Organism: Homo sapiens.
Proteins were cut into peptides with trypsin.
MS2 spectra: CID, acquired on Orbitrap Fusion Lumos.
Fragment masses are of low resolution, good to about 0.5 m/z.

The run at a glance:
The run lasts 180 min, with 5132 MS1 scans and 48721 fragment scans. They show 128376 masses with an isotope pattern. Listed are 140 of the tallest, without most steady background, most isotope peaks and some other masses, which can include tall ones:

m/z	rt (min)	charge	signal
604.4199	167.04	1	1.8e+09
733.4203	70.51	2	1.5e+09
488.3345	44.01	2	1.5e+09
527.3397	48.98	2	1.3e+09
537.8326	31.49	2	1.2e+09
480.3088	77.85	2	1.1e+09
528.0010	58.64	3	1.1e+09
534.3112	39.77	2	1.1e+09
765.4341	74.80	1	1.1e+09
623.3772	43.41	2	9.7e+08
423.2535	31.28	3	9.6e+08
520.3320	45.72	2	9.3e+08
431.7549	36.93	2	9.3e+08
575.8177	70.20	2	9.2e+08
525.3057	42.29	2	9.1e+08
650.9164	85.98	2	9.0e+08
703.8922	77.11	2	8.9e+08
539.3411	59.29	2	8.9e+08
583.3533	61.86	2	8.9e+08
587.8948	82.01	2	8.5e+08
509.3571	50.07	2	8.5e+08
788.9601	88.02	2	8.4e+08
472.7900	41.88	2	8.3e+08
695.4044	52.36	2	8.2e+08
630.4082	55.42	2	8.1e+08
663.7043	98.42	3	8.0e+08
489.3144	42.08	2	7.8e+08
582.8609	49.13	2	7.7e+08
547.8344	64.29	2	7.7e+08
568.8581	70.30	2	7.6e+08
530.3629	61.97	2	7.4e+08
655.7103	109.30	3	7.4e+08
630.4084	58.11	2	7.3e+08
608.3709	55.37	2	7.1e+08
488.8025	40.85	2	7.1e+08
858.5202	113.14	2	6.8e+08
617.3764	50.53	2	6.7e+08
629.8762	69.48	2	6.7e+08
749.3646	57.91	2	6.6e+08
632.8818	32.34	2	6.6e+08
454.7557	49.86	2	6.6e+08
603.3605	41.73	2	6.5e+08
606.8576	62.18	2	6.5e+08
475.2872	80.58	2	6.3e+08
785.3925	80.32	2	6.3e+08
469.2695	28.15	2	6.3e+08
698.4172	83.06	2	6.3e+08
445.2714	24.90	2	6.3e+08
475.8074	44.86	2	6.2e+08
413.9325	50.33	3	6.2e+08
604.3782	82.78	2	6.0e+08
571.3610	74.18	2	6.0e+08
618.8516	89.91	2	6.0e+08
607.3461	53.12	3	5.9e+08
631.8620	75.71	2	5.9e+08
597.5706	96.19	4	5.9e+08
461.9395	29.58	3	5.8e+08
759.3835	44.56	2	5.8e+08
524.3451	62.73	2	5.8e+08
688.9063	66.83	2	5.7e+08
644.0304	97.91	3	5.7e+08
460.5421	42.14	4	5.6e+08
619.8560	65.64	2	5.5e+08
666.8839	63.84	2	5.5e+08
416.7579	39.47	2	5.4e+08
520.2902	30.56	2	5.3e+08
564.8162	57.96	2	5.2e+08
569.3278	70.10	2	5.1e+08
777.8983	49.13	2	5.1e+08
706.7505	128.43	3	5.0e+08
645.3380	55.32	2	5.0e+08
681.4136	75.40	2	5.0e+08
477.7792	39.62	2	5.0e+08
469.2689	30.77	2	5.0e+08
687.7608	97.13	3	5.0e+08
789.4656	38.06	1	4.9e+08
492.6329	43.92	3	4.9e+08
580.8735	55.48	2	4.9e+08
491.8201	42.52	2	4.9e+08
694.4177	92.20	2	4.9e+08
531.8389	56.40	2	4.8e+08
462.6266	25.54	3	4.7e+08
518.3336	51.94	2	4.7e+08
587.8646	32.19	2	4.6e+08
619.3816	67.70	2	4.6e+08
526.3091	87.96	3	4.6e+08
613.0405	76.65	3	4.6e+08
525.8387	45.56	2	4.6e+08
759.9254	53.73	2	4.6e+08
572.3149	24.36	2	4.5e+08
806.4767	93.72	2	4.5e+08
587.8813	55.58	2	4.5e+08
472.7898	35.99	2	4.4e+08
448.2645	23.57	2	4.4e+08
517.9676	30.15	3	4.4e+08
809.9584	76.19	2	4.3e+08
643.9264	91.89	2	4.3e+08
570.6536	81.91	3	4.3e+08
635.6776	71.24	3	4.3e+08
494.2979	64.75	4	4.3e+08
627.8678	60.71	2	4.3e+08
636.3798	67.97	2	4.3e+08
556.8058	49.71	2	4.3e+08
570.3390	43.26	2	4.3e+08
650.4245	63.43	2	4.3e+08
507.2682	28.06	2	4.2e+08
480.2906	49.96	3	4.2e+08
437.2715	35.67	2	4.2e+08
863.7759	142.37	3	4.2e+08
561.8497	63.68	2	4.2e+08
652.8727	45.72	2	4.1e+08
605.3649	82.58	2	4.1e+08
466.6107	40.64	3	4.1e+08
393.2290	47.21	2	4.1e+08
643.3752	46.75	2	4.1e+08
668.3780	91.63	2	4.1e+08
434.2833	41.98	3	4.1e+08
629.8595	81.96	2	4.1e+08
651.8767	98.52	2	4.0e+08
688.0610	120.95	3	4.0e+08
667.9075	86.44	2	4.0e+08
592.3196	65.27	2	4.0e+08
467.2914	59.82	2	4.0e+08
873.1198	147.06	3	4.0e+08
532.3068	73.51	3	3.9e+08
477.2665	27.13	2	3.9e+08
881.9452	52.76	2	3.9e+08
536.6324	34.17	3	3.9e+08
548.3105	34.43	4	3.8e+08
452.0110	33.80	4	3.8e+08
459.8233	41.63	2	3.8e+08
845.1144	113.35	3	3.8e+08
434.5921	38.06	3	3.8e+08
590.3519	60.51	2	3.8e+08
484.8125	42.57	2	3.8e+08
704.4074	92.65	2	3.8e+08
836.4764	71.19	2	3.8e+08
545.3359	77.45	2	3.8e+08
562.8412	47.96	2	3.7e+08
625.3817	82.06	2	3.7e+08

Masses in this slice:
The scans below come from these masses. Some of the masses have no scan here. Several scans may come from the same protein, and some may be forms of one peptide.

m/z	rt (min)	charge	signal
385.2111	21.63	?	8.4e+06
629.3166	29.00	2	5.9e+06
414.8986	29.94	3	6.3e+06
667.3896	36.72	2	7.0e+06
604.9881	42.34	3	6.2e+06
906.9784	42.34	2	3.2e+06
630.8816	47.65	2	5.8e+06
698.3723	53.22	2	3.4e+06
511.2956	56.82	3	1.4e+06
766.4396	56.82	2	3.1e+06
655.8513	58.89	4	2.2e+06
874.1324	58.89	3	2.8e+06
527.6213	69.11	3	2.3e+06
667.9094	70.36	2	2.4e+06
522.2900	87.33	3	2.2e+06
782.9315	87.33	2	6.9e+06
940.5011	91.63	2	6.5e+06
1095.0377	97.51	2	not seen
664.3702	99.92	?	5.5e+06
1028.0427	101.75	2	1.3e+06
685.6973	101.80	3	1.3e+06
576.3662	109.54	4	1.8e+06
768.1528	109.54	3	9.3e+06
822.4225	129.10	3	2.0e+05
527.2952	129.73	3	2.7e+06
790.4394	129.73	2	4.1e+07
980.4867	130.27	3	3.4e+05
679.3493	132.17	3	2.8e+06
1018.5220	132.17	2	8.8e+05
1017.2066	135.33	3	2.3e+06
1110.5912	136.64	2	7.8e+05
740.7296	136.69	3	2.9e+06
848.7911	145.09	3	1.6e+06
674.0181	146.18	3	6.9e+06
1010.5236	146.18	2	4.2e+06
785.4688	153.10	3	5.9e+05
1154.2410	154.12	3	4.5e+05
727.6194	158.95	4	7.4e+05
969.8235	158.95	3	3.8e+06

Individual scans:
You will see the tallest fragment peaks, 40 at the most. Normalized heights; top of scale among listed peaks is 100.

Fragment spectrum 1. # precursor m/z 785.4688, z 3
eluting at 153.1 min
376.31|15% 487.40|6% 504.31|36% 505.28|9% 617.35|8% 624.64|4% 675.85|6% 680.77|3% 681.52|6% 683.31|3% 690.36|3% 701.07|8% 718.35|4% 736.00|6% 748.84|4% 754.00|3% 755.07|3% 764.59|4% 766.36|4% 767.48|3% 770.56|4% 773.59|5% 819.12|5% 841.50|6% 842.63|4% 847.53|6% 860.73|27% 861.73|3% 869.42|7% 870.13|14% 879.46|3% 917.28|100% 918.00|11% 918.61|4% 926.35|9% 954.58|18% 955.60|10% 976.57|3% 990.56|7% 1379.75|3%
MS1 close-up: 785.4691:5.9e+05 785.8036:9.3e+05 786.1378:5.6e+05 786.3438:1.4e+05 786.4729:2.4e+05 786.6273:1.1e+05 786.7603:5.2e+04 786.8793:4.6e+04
Ions assigned: 917.28 b15-H2O²⁺; 504.31 y2; 860.73 b14-H2O²⁺; 954.58 b7; 376.31 y1; 955.60 b7+i; 926.35 b15²⁺; 505.28 y2+i; 701.07 y10²⁺; 617.35 y3; 869.42 b14²⁺; 847.53 y5; 841.50 b6; 487.40 y2-NH3; 819.12 b13²⁺; 718.35 y4; 842.63 b6+i; 976.57 y6
Ranking: {"(tmt)-GLVDNILPLTLEETIQK(tmt)": "99%"}
Source protein: SUMO-specific isopeptidase USPL1 (USPL1, Q5W0Q7)

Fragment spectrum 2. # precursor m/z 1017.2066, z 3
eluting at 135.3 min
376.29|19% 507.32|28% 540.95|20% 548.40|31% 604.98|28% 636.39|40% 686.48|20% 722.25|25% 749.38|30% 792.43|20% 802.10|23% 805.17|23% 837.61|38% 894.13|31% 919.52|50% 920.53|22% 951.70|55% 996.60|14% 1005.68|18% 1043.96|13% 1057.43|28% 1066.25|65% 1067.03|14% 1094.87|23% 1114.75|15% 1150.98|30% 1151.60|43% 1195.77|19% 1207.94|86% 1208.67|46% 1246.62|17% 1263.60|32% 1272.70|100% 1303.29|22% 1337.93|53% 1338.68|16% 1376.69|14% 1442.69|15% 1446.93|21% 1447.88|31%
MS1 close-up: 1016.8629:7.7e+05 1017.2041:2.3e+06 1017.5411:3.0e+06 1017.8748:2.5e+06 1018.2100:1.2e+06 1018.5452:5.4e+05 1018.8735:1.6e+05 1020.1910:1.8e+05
Ions assigned: 1207.94 b21²⁺; 1066.25 b18²⁺; 951.70 b16²⁺; 1337.93 b23²⁺; 919.52 y6; 1208.67 b10; 636.39 y3; 837.61 b14²⁺; 1263.60 y9; 1447.88 y11; 548.40 b9²⁺; 894.13 b15²⁺; 749.38 y4; 1150.98 b20²⁺; 507.32 y2; 604.98 b10²⁺; 722.25 b12²⁺; 1094.87 b19²⁺; 802.10 b13²⁺; 920.53 y6+i; 686.48 b11²⁺; 376.29 y1; 1246.62 y9-NH3; 1442.69 b12; 1376.69 y10
Ranking: {"(tmt)-AATTGHVIDIYAC(cam)ALDQTGLLEMK(tmt)": "99%"}
Source protein: Protein transport protein Sec23A (SEC23A, Q15436)

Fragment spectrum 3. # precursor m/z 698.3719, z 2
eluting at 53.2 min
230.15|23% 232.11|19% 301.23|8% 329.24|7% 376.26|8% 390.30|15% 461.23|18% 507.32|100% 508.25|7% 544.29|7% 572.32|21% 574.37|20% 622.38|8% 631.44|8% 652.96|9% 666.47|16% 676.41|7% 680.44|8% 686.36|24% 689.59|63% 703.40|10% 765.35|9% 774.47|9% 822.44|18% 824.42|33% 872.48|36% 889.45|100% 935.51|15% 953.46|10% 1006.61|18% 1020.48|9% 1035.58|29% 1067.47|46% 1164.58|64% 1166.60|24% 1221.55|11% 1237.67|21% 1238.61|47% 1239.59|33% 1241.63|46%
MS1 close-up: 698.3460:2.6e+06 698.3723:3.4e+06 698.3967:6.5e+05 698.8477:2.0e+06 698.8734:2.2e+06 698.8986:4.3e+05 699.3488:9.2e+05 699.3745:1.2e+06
Ions assigned: 889.45 b6; 507.32 y2; 689.59 precursor-H2O²⁺; 574.37 b3; 822.44 y5; 461.23 b2; 1006.61 y7; 935.51 y6; 390.30 b1; 703.40 b4; 1020.48 b7; 774.47 b5; 376.26 y1; 622.38 y3; 508.25 y2+i; 676.41 y4-NH3
Ranking: {"(tmt)-C(cam)AIEADMK(tmt)": "99%"}
Source protein: Isoform 2 of Bromodomain-containing protein 8 (BRD8, Q9H0E9-2) (or a close relative)

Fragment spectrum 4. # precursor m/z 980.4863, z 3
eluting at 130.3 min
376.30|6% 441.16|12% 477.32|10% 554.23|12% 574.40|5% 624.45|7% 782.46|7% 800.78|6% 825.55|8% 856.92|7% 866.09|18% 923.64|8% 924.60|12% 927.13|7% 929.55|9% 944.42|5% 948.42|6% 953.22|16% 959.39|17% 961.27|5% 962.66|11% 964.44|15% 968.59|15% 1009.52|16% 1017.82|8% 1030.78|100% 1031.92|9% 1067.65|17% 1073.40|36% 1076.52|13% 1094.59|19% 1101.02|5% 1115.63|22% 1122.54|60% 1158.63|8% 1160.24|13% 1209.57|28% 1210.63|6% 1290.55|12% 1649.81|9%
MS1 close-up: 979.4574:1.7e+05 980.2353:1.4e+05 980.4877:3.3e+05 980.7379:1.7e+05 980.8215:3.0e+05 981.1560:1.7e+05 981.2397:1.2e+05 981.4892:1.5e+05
Ions assigned: 1073.40 y17-H2O²⁺ or y17-NH3²⁺; 1209.57 b9; 1094.59 b8; 866.09 y13²⁺; 964.44 b7-NH3; 1076.52 y7; 1290.55 y9; 924.60 b6; 477.32 y2; 1649.81 b13; 929.55 y6; 825.55 b13²⁺; 923.64 y14²⁺ or b15-H2O²⁺; 782.46 y5; 624.45 y3; 856.92 y13-H2O²⁺; 376.30 y1; 1210.63 b9+i
Ranking: {"(tmt)-GVVEYFGLDPEDVDVM(ox)M(ox)GTFTK(tmt)": "90%"}
Source protein: Serine palmitoyltransferase 2 (SPTLC2, O15270)

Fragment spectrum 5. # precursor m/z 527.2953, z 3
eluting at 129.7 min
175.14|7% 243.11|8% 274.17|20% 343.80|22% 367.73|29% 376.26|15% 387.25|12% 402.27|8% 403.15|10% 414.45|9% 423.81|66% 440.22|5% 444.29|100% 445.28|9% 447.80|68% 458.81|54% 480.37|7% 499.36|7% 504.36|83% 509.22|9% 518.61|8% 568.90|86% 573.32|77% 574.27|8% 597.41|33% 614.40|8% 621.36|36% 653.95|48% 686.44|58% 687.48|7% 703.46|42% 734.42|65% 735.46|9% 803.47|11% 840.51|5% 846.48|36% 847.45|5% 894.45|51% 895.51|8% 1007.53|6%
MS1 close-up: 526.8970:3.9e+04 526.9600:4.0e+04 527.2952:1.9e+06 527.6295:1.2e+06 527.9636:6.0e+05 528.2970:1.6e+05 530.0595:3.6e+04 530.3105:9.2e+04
Ions assigned: 444.29 y4; 568.90 b7²⁺; 504.36 b6²⁺; 573.32 y5; 447.80 b5²⁺; 423.81 y7²⁺; 734.42 b4; 686.44 y6; 894.45 b5; 653.95 b9²⁺; 703.46 b10²⁺; 621.36 b3; 846.48 y7; 597.41 b8²⁺; 367.73 b4²⁺; 343.80 y6²⁺; 274.17 y2; 387.25 y3; 445.28 y4+i; 735.46 b4+i; 574.27 y5+i; 895.51 b5+i; 175.14 y1; 687.48 y6+i; 1007.53 b6; 847.45 y7+i
Ranking: {"(tmt)-YDLLC(cam)LEGLVR": "99%"}
Source protein: Phenylalanine--tRNA ligase beta subunit (FARSB, Q9NSD9)

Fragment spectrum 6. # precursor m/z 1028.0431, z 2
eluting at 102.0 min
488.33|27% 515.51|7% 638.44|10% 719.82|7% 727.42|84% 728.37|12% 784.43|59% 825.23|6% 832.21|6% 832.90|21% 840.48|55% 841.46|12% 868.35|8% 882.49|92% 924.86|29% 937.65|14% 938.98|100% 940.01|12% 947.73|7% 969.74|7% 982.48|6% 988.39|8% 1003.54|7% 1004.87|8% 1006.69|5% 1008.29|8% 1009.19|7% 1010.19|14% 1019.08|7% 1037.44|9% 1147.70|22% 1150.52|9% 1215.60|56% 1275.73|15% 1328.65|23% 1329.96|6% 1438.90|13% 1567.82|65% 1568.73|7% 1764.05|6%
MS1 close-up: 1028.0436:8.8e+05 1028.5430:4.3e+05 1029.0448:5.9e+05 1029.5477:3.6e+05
Ions assigned: 938.98 b14²⁺; 882.49 b13²⁺; 727.42 b4; 1567.82 b11; 784.43 b11²⁺; 1215.60 y10; 840.48 b5; 488.33 y4; 1328.65 y11; 1147.70 b8; 832.90 b12²⁺; 1275.73 b9; 937.65 b6; 1438.90 b10; 841.46 b5+i; 728.37 b4+i; 638.44 b9²⁺; 1568.73 b11+i; 515.51 b2; 1003.54 y8-H2O; 719.82 b10²⁺; 1019.08 precursor-H2O²⁺; 1764.05 b13; 1006.69 a7
Ranking: {"(tmt)-ERPDLPPIQYEPVLC(cam)": "99%"}
Source protein: Protein transport protein Sec23A (SEC23A, Q15436)

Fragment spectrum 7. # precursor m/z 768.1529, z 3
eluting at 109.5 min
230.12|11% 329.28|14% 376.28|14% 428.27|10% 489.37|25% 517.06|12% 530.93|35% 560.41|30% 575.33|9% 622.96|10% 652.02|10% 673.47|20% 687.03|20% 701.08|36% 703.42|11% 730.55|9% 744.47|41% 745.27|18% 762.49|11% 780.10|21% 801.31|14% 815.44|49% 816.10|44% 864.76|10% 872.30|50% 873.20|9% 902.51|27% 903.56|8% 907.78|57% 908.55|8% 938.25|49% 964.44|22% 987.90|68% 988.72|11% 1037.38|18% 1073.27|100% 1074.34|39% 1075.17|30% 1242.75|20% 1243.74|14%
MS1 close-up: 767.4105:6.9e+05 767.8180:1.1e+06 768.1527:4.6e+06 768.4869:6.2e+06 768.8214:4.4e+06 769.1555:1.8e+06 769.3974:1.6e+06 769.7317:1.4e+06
Ions assigned: 987.90 y15²⁺; 907.78 b14²⁺; 872.30 b13²⁺; 938.25 y14²⁺; 815.44 b12²⁺ or y6; 744.47 y5; 701.08 b9²⁺; 530.93 b5²⁺; 560.41 y3; 902.51 y7; 489.37 y2; 964.44 b15²⁺; 780.10 b11²⁺; 673.47 y4; 1242.75 y11; 745.27 y5+i; 1243.74 y11+i; 329.28 b1; 376.28 y1; 703.42 b4; 762.49 precursor-H2O³⁺; 864.76 y13²⁺; 428.27 b2; 622.96 b7²⁺; 575.33 b3; 903.56 y7+i
Ranking: {"(tmt)-VVFQK(tmt)PSGVSAALALK(tmt)": "99%"}
Source protein: Ribosomal RNA-processing protein 7 homolog A (RRP7A, Q9Y3A4)

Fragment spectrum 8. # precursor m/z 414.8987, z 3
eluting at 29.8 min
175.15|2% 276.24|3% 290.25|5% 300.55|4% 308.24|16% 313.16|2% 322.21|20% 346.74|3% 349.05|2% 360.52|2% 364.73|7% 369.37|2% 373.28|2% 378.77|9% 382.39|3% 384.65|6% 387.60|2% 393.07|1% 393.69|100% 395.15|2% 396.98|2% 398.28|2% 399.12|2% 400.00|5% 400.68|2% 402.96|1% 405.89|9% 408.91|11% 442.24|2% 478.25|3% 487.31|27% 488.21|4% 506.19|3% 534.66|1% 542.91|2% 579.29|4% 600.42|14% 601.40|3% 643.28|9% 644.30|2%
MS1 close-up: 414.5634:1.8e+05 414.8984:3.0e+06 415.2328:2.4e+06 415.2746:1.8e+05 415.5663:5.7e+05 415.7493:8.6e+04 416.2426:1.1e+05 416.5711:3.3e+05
Ions assigned: 487.31 y4; 322.21 b3²⁺; 600.42 y5; 408.91 precursor-H2O³⁺; 378.77 b4²⁺; 643.28 b3; 601.40 y5+i; 506.19 b2; 398.28 y3-H2O; 369.37 y6²⁺; 644.30 b3+i
Ranking: {"(tmt)-M(ox)EHLAQLR": "98%"}
Source protein: Ribosomal RNA-processing protein 7 homolog A (RRP7A, Q9Y3A4) (or a close relative)

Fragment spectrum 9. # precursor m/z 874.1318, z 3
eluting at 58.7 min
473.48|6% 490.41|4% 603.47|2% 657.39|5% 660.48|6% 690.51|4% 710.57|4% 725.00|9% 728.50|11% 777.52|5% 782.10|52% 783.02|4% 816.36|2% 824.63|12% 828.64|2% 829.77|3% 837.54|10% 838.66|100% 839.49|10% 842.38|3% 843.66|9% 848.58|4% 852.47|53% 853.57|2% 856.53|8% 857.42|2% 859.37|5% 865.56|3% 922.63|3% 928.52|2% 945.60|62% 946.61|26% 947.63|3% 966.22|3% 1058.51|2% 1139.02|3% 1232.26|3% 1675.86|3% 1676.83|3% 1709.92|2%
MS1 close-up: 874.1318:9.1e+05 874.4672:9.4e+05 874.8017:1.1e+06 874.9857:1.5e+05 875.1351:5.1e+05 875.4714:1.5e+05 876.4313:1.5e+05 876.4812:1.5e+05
Ions assigned: 838.66 b10²⁺; 945.60 y7; 782.10 b9²⁺; 946.61 y7+i; 725.00 b8²⁺; 660.48 b7²⁺; 777.52 y5; 848.58 y6; 490.41 y2; 690.51 y4; 1675.86 b10; 966.22 b13²⁺; 922.63 b12²⁺; 1676.83 b10+i; 928.52 y7-NH3; 603.47 y3
Ranking: {"(tmt)-DK(tmt)EQC(cam)AEENIPASSLNK(tmt)": "99%"}
Source protein: Integrator complex subunit 6 (INTS6, Q9UL03)

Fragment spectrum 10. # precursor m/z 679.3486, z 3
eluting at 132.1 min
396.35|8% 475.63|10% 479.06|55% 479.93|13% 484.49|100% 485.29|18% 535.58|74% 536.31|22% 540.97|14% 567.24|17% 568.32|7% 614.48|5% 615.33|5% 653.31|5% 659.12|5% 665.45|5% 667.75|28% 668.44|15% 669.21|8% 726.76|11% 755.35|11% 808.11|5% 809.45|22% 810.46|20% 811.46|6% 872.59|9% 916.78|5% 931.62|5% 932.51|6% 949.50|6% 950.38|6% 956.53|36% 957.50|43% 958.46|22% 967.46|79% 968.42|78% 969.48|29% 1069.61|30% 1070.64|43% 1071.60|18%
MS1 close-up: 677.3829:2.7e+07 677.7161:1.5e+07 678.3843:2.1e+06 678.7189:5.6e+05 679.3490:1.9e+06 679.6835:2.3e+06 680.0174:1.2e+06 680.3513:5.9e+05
Ions assigned: 484.49 y9²⁺; 967.46 y9; 956.53 b6; 1069.61 b7; 809.45 b5; 567.24 y5; 668.44 y6; 540.97 y10²⁺; 755.35 y7; 568.32 y5+i; 950.38 y9-NH3; 949.50 y9-H2O; 614.48 y11²⁺; 931.62 b15²⁺
Ranking: {"(tmt)-LM(ox)FTAFLPDSTGSFTR": "90%"}
Source protein: Nuclear factor NF-kappa-B p105 subunit (NFKB1, P19838)

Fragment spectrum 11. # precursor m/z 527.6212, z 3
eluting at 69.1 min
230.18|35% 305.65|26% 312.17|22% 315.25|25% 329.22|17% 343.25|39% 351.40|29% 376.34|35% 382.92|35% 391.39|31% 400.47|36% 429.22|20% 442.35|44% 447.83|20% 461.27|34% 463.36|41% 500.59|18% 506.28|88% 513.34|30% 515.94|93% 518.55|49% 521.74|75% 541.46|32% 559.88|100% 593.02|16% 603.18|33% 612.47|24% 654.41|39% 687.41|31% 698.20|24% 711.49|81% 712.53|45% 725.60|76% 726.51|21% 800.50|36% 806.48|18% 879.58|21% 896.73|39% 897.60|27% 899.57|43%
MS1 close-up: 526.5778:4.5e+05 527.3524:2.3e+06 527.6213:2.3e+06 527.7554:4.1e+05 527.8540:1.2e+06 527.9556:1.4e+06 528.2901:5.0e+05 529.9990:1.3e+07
Ions assigned: 559.88 b8²⁺; 521.74 precursor-H2O³⁺; 463.36 y2; 800.50 b5; 376.34 y1; 687.41 b4; 391.39 y5²⁺; 305.65 y3²⁺; 447.83 y6²⁺; 429.22 b6²⁺
Ranking: {"(tmt)-EWAALGNM(ox)SK(tmt)": "99%"}
Source protein: Golgi resident protein GCP60 (ACBD3, Q9H3P7)

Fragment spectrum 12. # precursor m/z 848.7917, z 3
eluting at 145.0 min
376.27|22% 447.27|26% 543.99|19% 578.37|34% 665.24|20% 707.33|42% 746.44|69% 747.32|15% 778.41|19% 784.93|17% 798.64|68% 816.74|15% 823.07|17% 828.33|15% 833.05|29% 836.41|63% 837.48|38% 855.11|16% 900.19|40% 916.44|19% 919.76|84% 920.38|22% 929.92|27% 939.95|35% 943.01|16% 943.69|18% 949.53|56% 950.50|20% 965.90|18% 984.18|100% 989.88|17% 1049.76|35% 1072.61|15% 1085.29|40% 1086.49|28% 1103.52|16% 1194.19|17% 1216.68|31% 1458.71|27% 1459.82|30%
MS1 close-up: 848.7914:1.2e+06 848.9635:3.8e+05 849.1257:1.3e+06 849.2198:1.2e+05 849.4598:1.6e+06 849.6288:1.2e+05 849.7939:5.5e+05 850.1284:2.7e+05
Ions assigned: 984.18 b15²⁺; 919.76 b14²⁺; 746.44 b5; 798.64 b12²⁺; 836.41 y5; 949.53 y6; 707.33 y4; 1085.29 b17²⁺; 900.19 y13²⁺; 837.48 y5+i; 1049.76 b16²⁺; 578.37 y3; 1216.68 b9; 1459.82 b11+i; 1458.71 b11; 447.27 y2; 376.27 y1; 950.50 y6+i; 665.24 b10²⁺ or y9²⁺; 543.99 y7²⁺; 1103.52 b8; 855.11 b13²⁺; 747.32 b5+i
Ranking: {"(tmt)-LGMTNPPYILEHLEEMAK(tmt)": "99%"}
Source protein: Threonylcarbamoyladenosine tRNA methylthiotransferase (CDKAL1, Q5VV42)

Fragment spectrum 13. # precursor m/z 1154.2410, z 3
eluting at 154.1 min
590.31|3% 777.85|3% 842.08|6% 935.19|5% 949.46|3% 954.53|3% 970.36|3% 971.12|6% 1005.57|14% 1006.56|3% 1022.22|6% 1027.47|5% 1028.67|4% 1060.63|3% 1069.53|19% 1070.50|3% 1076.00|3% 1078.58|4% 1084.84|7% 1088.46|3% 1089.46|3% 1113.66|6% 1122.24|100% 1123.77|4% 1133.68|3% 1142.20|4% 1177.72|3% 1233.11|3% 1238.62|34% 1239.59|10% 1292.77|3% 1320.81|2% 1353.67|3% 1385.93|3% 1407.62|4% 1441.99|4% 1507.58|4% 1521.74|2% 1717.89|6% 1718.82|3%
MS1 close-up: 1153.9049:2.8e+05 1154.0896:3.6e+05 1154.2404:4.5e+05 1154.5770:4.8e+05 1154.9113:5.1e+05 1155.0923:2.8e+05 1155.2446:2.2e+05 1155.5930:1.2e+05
Ions assigned: 1084.84 b16²⁺; 842.08 b12²⁺; 1022.22 y15²⁺; 935.19 b13²⁺; 1078.58 y7; 1142.20 b17²⁺; 1441.99 b22²⁺; 1292.77 y9; 777.85 b11²⁺; 949.46 y6; 970.36 b14²⁺; 1088.46 b7; 1320.81 b20²⁺
Ranking: {"(tmt)-TEWEALELTDHQWALDDVEEELMAK(tmt) selected as M+1": "98%"}
Source protein: ER membrane protein complex subunit 3 (EMC3, Q9P0I2)

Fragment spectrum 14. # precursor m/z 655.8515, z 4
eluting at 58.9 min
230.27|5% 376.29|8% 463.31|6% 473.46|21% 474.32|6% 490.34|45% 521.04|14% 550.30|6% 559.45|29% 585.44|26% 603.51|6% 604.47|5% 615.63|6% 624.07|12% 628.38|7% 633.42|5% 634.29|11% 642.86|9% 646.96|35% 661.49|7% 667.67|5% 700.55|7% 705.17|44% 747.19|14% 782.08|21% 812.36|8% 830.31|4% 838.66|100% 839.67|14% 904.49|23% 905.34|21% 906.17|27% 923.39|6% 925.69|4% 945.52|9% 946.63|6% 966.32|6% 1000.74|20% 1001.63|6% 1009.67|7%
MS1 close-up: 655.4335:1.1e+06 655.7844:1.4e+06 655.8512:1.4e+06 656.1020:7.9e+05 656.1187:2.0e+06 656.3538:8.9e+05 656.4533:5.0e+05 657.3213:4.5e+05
The same neutral mass as scan 9, in a different charge state and at about the same time. The peaks in common include scan 9's b9²⁺, b10²⁺, b13²⁺, y2, y3 and y7.
Ions assigned: 838.66 b10²⁺; 490.34 y2; 585.44 y3-H2O; 782.08 b9²⁺; 473.46 y7²⁺; 1000.74 b14-H2O²⁺; 521.04 y8-H2O²⁺; 945.52 y7; 376.29 y1; 1009.67 b14²⁺; 603.51 y3; 946.63 y7+i; 966.32 b13²⁺
Ranking: {"(tmt)-DK(tmt)EQC(cam)AEENIPASSLNK(tmt)": "90%"}
Source protein: Integrator complex subunit 6 (INTS6, Q9UL03)

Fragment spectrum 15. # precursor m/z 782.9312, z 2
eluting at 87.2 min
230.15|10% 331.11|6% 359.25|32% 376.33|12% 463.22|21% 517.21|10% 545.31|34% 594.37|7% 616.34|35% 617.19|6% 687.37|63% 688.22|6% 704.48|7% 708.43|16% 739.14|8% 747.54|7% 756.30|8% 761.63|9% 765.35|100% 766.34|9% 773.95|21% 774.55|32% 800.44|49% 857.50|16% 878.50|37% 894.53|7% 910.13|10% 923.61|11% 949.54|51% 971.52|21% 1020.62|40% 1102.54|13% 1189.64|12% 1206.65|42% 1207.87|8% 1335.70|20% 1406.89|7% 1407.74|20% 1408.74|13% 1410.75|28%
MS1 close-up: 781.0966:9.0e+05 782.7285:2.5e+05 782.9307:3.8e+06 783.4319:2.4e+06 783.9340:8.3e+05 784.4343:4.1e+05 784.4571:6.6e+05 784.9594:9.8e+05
Against scan 11, this peptide measures about 15.99 Da lighter. The peaks in common include that scan's b4, b5, y1 and y2.
Ions assigned: 765.35 y5; 687.37 b4; 949.54 y7; 800.44 b5; 1206.65 y9; 1020.62 y8; 878.50 y6; 616.34 b3; 545.31 b2; 359.25 b1; 971.52 b7; 463.22 y2; 773.95 precursor-H2O²⁺; 857.50 b6; 708.43 y4; 1102.54 b8; 376.33 y1; 1189.64 b9; 517.21 a2; 766.34 y5+i; 594.37 y3; 747.54 y5-H2O; 688.22 b4+i; 617.19 b3+i; 331.11 a1
Ranking: {"(tmt)-EWAALGNMSK(tmt)": "99%"}
Source protein: Golgi resident protein GCP60 (ACBD3, Q9H3P7)

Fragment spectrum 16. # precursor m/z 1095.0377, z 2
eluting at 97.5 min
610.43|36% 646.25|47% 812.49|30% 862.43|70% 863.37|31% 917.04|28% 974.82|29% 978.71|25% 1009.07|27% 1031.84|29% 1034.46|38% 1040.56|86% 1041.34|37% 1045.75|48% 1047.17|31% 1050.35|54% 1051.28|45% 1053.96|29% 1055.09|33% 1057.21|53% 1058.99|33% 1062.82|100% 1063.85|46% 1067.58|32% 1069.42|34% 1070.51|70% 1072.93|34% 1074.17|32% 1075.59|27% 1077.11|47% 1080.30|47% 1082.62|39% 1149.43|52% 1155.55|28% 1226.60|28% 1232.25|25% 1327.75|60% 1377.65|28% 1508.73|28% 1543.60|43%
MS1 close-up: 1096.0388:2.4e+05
Ions assigned: 1040.56 y7; 862.43 b6; 1327.75 y10; 1149.43 b9; 646.25 b4; 1543.60 y12; 1034.46 b8; 610.43 y3; 863.37 b6+i; 812.49 y5; 1377.65 b11; 1508.73 b12; 1226.60 y9; 1155.55 y8
Ranking: {"(tmt)-ETADTDTADQ(deam)VMASFK(tmt)": "95%"}
Source protein: Alpha-actinin-1 (ACTN1, P12814)

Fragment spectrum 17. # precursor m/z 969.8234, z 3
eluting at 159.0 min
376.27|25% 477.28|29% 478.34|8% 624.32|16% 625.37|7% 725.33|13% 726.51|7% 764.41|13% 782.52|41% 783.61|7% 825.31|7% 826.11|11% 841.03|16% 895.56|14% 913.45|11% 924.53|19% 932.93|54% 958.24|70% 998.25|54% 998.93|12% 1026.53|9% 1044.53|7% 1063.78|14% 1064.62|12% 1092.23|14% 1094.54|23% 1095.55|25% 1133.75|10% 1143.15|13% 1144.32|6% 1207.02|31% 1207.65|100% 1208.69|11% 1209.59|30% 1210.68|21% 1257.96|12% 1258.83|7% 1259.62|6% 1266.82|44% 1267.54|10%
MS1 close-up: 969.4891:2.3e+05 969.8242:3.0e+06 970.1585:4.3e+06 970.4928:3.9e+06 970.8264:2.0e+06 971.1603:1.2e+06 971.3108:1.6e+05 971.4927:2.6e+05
Relative to scan 4, the neutral mass is about 31.99 Da lighter. Shared peaks include that scan's b6, b8, b9, b13²⁺, y1, y2, y3 and y5. Shifted by that mass: that scan's y7 to 1044.53.
Ions assigned: 998.25 b16²⁺; 932.93 b15²⁺; 1266.82 b21²⁺; 782.52 y5; 1207.02 b20-H2O²⁺; 1209.59 b9; 477.28 y2; 376.27 y1; 1094.54 b8; 1210.68 b9+i; 924.53 b6; 841.03 y13-H2O²⁺; 624.32 y3; 1063.78 b17²⁺; 1092.23 b18²⁺; 764.41 y5-H2O; 725.33 y4; 913.45 y6; 1133.75 b19-H2O²⁺; 1026.53 y7-H2O; 478.34 y2+i; 726.51 y4+i; 825.31 b13²⁺; 1044.53 y7; 625.37 y3+i; 783.61 y5+i
Ranking: {"(tmt)-GVVEYFGLDPEDVDVMMGTFTK(tmt)": "99%"}
Source protein: Serine palmitoyltransferase 2 (SPTLC2, O15270)

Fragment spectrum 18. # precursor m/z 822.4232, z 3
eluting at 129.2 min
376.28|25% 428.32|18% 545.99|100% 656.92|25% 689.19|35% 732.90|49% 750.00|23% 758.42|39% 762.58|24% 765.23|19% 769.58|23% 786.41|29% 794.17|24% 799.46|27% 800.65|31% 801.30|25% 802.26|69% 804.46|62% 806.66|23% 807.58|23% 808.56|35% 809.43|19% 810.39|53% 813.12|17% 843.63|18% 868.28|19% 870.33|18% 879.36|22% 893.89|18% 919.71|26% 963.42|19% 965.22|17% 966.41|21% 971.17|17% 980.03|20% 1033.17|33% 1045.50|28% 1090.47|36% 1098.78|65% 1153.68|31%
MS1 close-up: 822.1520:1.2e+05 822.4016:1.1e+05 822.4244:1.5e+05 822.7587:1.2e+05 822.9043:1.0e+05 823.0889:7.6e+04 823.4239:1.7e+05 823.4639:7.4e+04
Ions assigned: 732.90 b12-H2O²⁺; 1153.68 b9; 1045.50 b17²⁺; 919.71 b7-H2O; 656.92 y9²⁺; 376.28 y1; 806.66 b6; 769.58 y4; 879.36 y13²⁺; 980.03 b16²⁺; 765.23 y11²⁺; 870.33 y5; 428.32 b2; 971.17 y15²⁺ or b16-H2O²⁺
Ranking: {"(tmt)-VVPPSPMTDPTMLTDM(ox)MK(tmt)": "75%", "(tmt)-VVPPSPMTDPTMLTDMM(ox)K(tmt)": "20%"}
Localization is not certain.
Source protein: ER membrane protein complex subunit 3 (EMC3, Q9P0I2)

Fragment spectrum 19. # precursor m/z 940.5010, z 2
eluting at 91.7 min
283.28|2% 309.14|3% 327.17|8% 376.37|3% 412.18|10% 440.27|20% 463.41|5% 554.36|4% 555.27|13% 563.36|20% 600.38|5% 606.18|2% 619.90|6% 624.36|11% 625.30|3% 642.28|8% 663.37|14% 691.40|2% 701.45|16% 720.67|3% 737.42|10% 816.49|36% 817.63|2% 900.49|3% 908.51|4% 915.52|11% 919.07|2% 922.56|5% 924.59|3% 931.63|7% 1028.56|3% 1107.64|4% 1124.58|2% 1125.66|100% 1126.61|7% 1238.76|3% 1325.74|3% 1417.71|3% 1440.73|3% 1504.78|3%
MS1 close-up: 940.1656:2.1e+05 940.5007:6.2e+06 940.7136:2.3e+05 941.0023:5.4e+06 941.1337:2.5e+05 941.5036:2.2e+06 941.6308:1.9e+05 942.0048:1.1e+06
Ions assigned: no assignments
Ranking: not identified

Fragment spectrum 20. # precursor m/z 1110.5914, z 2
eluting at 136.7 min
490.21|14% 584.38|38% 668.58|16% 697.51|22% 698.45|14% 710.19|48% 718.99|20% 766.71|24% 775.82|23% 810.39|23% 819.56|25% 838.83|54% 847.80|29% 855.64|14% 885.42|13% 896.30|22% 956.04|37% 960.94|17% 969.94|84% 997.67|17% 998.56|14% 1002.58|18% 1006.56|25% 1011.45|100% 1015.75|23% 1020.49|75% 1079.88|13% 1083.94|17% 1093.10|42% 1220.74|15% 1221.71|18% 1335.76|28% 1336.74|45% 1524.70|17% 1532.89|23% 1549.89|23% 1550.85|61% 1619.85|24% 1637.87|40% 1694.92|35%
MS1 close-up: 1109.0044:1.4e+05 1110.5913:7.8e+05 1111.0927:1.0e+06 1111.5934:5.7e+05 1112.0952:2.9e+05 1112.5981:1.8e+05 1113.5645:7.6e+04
Ions assigned: 584.38 b4 or y5; 1335.76 b11; 1549.89 b13; 896.30 b16²⁺; 697.51 b5; 718.99 b12²⁺; 668.58 b11²⁺; 1220.74 b10; 855.64 b7; 885.42 y8
Ranking: {"(tmt)-ALVAIGTHDLDTLSGPFTY": "98%"}
Source protein: Phenylalanine--tRNA ligase beta subunit (FARSB, Q9NSD9)

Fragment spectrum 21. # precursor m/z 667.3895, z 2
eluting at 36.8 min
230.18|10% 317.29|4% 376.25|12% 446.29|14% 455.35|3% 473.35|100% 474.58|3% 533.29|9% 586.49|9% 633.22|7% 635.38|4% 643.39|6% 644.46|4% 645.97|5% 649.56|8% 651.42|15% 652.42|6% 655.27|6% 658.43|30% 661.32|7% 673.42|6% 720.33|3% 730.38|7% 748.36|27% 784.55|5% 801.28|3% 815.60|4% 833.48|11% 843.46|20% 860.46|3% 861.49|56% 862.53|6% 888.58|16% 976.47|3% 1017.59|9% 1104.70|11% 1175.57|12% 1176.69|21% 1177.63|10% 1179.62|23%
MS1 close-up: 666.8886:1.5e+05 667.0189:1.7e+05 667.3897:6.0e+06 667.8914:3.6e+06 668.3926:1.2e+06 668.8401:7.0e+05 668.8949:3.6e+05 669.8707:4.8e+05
Ions assigned: 473.35 y2; 861.49 b6; 658.43 precursor-H2O²⁺; 748.36 b5; 843.46 b6-H2O; 888.58 y6; 446.29 b2; 376.25 y1; 833.48 a6; 533.29 b3; 1017.59 y7; 586.49 y3; 661.32 b4; 730.38 b5-H2O; 862.53 b6+i; 673.42 y4; 643.39 b4-H2O; 784.55 y5-NH3; 317.29 b1; 720.33 a5; 455.35 y2-H2O
Ranking: {"(tmt)-SESQSLPK(tmt)": "99%"}
Source protein: RAD51-associated protein 1 (RAD51AP1, Q96B01)

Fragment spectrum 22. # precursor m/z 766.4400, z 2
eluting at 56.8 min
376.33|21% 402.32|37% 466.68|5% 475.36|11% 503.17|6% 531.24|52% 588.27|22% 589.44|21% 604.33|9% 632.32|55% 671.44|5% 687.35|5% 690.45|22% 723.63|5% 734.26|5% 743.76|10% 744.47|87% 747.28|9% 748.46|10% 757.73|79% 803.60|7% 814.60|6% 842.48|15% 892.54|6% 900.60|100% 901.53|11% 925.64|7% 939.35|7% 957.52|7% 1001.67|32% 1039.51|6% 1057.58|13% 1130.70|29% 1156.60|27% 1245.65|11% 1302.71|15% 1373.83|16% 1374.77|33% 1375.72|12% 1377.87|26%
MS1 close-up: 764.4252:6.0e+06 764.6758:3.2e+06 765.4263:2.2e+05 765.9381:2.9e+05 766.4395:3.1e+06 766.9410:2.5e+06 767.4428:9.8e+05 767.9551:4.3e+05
Ions assigned: 900.60 y6; 757.73 precursor-H2O²⁺; 632.32 b4; 531.24 b3; 402.32 b2 or y5²⁺; 1001.67 y7; 1130.70 y8; 1156.60 b9; 690.45 y4; 589.44 y3; 376.33 y1; 842.48 b6; 1057.58 b8; 475.36 y2; 901.53 y6+i; 1245.65 y9; 604.33 a4; 925.64 b7-H2O; 803.60 y5; 503.17 a3; 814.60 a6; 1039.51 b8-H2O
Ranking: {"(tmt)-GDETPLTNVK(tmt)": "99%"}
Source protein: Isoform 2 of Bromodomain-containing protein 8 (BRD8, Q9H0E9-2) (or a close relative)

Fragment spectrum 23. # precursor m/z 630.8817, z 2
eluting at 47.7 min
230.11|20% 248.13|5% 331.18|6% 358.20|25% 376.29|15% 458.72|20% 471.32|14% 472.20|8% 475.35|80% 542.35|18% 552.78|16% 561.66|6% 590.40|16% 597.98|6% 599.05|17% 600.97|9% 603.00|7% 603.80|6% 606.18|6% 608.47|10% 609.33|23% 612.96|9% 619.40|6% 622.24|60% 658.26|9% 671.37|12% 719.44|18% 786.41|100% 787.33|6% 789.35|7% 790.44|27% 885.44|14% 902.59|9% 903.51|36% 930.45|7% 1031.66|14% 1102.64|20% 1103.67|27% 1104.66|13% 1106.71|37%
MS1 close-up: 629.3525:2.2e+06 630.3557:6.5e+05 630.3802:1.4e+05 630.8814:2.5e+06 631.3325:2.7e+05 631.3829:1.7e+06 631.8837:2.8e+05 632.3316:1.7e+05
Ions assigned: 786.41 b5; 475.35 y2; 622.24 precursor-H2O²⁺; 903.51 y6; 790.44 y5; 358.20 b1; 542.35 b3; 719.44 y4; 590.40 y3; 376.29 y1; 471.32 b2; 885.44 b6; 671.37 b4; 787.33 b5+i
Ranking: {"(tmt)-QLAEDVK(tmt)": "99%"}
Source protein: Nuclear factor NF-kappa-B p105 subunit (NFKB1, P19838)

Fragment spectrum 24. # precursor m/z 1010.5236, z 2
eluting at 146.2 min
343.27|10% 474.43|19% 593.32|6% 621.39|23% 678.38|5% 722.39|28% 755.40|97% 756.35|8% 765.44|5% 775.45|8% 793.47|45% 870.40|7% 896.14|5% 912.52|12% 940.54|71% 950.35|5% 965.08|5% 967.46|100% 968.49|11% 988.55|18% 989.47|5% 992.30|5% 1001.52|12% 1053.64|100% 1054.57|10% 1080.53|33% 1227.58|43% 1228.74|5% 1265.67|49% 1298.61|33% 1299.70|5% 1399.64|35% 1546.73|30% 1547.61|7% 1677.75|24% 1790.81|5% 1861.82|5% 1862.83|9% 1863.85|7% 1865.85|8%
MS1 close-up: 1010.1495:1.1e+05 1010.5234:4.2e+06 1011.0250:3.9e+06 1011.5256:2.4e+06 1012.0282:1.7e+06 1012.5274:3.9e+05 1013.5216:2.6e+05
Relative to scan 10, the neutral mass is about 15.99 Da lighter. Shared peaks include that scan's y7 and y9. Moved by the same mass: scan 10's b5 to 793.47, b6 to 940.54, b7 to 1053.64.
Ions assigned: 967.46 y9; 1053.64 b7; 755.40 y7; 940.54 b6; 1265.67 b9; 793.47 b5; 1227.58 y11; 1399.64 y13; 1080.53 y10; 1298.61 y12; 1546.73 y14; 722.39 b4; 1677.75 y15; 621.39 b3; 474.43 b2; 912.52 a6; 1001.52 precursor-H2O²⁺; 968.49 y9+i; 1054.57 b7+i; 343.27 b1; 775.45 b5-H2O; 756.35 y7+i; 1547.61 y14+i; 870.40 y8; 593.32 a3; 950.35 y9-NH3; 1228.74 y11+i; 765.44 a5; 1299.70 y12+i
Ranking: {"(tmt)-LMFTAFLPDSTGSFTR": "99%"}
Source protein: Nuclear factor NF-kappa-B p105 subunit (NFKB1, P19838)

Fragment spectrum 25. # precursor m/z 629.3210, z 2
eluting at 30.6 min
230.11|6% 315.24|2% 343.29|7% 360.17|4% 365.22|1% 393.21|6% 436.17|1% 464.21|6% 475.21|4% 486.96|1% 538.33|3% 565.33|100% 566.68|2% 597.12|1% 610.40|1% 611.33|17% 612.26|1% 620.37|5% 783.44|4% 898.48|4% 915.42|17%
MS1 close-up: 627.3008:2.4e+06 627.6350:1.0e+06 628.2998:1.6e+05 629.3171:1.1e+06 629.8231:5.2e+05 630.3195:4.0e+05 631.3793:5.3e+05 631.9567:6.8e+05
Ions assigned: 915.42 y11; 611.33 b5; 343.29 b1; 620.37 precursor-H2O²⁺; 898.48 b8; 360.17 y4; 783.44 b7; 475.21 y5; 315.24 a1; 612.26 b5+i
Ranking: {"(tmt)-LPGGGGDDGAGR": "90%"}
Source protein: Uncharacterized protein C9orf40 (C9orf40, Q8IXQ3)

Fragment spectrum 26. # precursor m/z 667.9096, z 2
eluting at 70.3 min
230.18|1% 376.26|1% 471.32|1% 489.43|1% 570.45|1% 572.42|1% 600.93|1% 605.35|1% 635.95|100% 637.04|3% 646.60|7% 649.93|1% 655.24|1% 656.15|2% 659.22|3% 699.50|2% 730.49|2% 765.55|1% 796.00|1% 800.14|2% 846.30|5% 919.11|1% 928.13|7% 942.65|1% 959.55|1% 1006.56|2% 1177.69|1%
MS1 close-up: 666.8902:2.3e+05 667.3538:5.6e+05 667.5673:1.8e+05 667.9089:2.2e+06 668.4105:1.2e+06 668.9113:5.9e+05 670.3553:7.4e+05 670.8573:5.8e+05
Ions assigned: 635.95 y3; 637.04 y3+i
Ranking: {"(tmt)-VAAVEM(ox)LK(tmt)": "99%"}
Source protein: Unconventional myosin-Id (MYO1D, O94832)

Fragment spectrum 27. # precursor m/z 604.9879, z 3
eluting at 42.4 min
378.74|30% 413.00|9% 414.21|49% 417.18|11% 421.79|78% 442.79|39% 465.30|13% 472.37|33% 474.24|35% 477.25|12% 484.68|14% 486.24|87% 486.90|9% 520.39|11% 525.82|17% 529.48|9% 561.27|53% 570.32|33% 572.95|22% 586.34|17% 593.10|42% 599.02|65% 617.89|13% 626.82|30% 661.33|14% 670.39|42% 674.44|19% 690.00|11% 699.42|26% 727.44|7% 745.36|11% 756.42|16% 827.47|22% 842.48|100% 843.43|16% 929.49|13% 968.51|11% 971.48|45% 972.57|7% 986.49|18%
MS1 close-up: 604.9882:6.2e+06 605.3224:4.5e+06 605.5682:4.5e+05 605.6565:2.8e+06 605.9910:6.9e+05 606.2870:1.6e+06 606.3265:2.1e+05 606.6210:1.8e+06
Ions assigned: 842.48 y9; 486.24 b11²⁺; 421.79 y9²⁺; 599.02 precursor-H2O³⁺; 561.27 y6; 971.48 b11; 670.39 b15²⁺; 442.79 b10²⁺; 474.24 y5; 570.32 b13²⁺; 472.37 b4; 626.82 b14²⁺; 699.42 b7; 827.47 b9; 674.44 y7; 986.49 y11; 525.82 b12-H2O²⁺; 586.34 b6; 756.42 b8; 843.43 y9+i; 661.33 b15-H2O²⁺; 465.30 y10²⁺; 929.49 y10; 617.89 b14-H2O²⁺; 477.25 b11-H2O²⁺; 690.00 b16-H2O²⁺; 745.36 y8; 417.18 y4; 520.39 y12-H2O²⁺; 968.51 y11-H2O; 529.48 y12²⁺; 972.57 b11+i
Ranking: {"(tmt)-AGGGGGLGAGSPALSGGQGR": "99%"}
Source protein: Ras-related protein Rab-12 (RAB12, Q6IQ22)

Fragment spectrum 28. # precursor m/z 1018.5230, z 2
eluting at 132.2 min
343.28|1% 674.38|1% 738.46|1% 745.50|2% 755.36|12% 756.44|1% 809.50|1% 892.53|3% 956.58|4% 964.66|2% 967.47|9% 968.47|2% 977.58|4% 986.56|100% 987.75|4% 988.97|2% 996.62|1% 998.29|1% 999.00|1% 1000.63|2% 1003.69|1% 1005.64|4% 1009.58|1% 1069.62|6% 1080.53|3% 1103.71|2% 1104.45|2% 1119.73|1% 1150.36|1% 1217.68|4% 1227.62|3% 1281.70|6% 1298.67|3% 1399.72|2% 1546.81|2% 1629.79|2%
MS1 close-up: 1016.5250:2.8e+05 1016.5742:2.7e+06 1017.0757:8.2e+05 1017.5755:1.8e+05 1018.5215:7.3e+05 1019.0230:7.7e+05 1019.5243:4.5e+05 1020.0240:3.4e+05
The same neutral mass as scan 10, in a different charge state and at about the same time. The peaks in common include scan 10's b5, b6, b7, y7 and y9.
Ions assigned: 755.36 y7; 967.47 y9; 1281.70 b9; 1069.62 b7; 956.58 b6; 1227.62 y11; 1298.67 y12; 1080.53 y10; 968.47 y9+i; 809.50 b5; 756.44 y7+i; 343.28 b1
Ranking: {"(tmt)-LM(ox)FTAFLPDSTGSFTR": "99%"}
Source protein: Nuclear factor NF-kappa-B p105 subunit (NFKB1, P19838)

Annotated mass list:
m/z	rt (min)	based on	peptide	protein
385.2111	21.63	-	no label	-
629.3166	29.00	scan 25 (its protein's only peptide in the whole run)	(tmt)-LPGGGGDDGAGR	C9orf40 (rests on one peptide)
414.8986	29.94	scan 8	(tmt)-M(ox)EHLAQLR	RRP7A (or a close relative)
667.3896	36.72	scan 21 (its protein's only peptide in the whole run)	(tmt)-SESQSLPK(tmt)	RAD51AP1 (rests on one peptide)
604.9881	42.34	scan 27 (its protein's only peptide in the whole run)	(tmt)-AGGGGGLGAGSPALSGGQGR	RAB12 (rests on one peptide)
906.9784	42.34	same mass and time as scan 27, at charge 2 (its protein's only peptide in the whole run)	(tmt)-AGGGGGLGAGSPALSGGQGR	RAB12 (rests on one peptide)
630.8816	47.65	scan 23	(tmt)-QLAEDVK(tmt)	NFKB1
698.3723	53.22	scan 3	(tmt)-C(cam)AIEADMK(tmt)	BRD8 (or a close relative)
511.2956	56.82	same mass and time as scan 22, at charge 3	(tmt)-GDETPLTNVK(tmt)	BRD8 (or a close relative)
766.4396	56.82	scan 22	(tmt)-GDETPLTNVK(tmt)	BRD8 (or a close relative)
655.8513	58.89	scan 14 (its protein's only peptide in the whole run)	(tmt)-DK(tmt)EQC(cam)AEENIPASSLNK(tmt)	INTS6 (rests on one peptide)
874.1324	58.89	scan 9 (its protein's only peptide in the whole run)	(tmt)-DK(tmt)EQC(cam)AEENIPASSLNK(tmt)	INTS6 (rests on one peptide)
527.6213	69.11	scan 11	(tmt)-EWAALGNM(ox)SK(tmt)	ACBD3
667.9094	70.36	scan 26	(tmt)-VAAVEM(ox)LK(tmt)	MYO1D
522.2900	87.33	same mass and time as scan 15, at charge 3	(tmt)-EWAALGNMSK(tmt)	ACBD3
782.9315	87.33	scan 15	(tmt)-EWAALGNMSK(tmt)	ACBD3
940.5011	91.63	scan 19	no label	-
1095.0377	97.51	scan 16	(tmt)-ETADTDTADQ(deam)VMASFK(tmt)	ACTN1
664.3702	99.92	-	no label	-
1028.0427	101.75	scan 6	(tmt)-ERPDLPPIQYEPVLC(cam)	SEC23A
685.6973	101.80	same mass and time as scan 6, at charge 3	(tmt)-ERPDLPPIQYEPVLC(cam)	SEC23A
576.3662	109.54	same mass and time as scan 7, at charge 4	(tmt)-VVFQK(tmt)PSGVSAALALK(tmt)	RRP7A
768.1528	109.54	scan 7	(tmt)-VVFQK(tmt)PSGVSAALALK(tmt)	RRP7A
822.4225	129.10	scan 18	(tmt)-VVPPSPMTDPTMLTDM(ox)MK(tmt) (site uncertain)	EMC3
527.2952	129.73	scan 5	(tmt)-YDLLC(cam)LEGLVR	FARSB
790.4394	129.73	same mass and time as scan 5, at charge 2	(tmt)-YDLLC(cam)LEGLVR	FARSB
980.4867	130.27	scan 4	(tmt)-GVVEYFGLDPEDVDVM(ox)M(ox)GTFTK(tmt)	SPTLC2
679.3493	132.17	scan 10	(tmt)-LM(ox)FTAFLPDSTGSFTR	NFKB1
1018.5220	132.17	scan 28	(tmt)-LM(ox)FTAFLPDSTGSFTR	NFKB1
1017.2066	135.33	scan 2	(tmt)-AATTGHVIDIYAC(cam)ALDQTGLLEMK(tmt)	SEC23A
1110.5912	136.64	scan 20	(tmt)-ALVAIGTHDLDTLSGPFTY	FARSB
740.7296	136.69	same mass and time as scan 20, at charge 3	(tmt)-ALVAIGTHDLDTLSGPFTY	FARSB
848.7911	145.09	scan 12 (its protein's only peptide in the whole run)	(tmt)-LGMTNPPYILEHLEEMAK(tmt)	CDKAL1 (rests on one peptide)
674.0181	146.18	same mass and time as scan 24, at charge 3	(tmt)-LMFTAFLPDSTGSFTR	NFKB1
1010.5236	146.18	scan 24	(tmt)-LMFTAFLPDSTGSFTR	NFKB1
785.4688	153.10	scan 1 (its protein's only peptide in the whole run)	(tmt)-GLVDNILPLTLEETIQK(tmt)	USPL1 (rests on one peptide)
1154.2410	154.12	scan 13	(tmt)-TEWEALELTDHQWALDDVEEELMAK(tmt) selected as M+1	EMC3
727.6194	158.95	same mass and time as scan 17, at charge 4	(tmt)-GVVEYFGLDPEDVDVMMGTFTK(tmt)	SPTLC2
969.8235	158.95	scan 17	(tmt)-GVVEYFGLDPEDVDVMMGTFTK(tmt)	SPTLC2

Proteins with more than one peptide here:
- Scans 2 and 6: 2 peptides of Protein transport protein Sec23A (SEC23A, Q15436). These scans cover residues 47-61 and 338-361 of its 765 residues.
- Scans 3 and 22: 2 peptides of Isoform 2 of Bromodomain-containing protein 8 (BRD8, Q9H0E9-2). These scans cover residues 639-648 and 941-948 of its 951 residues. Each could also come from a close relative.
- Scans 5 and 20: 2 peptides of Phenylalanine--tRNA ligase beta subunit (FARSB, Q9NSD9). These scans cover residues 72-82 and 155-173 of its 589 residues.
- Scans 7 and 8: 2 peptides of Ribosomal RNA-processing protein 7 homolog A (RRP7A, Q9Y3A4). These scans cover residues 121-136 and 251-258 of its 280 residues. 1 of the peptides could also come from a close relative.
- Scans 10, 23, 24 and 28: 2 peptides of Nuclear factor NF-kappa-B p105 subunit (NFKB1, P19838). These scans cover residues 214-229 and 810-816 of its 968 residues.
- Scans 13 and 18: 2 peptides of ER membrane protein complex subunit 3 (EMC3, Q9P0I2). These scans cover residues 95-112 and 220-244 of its 261 residues.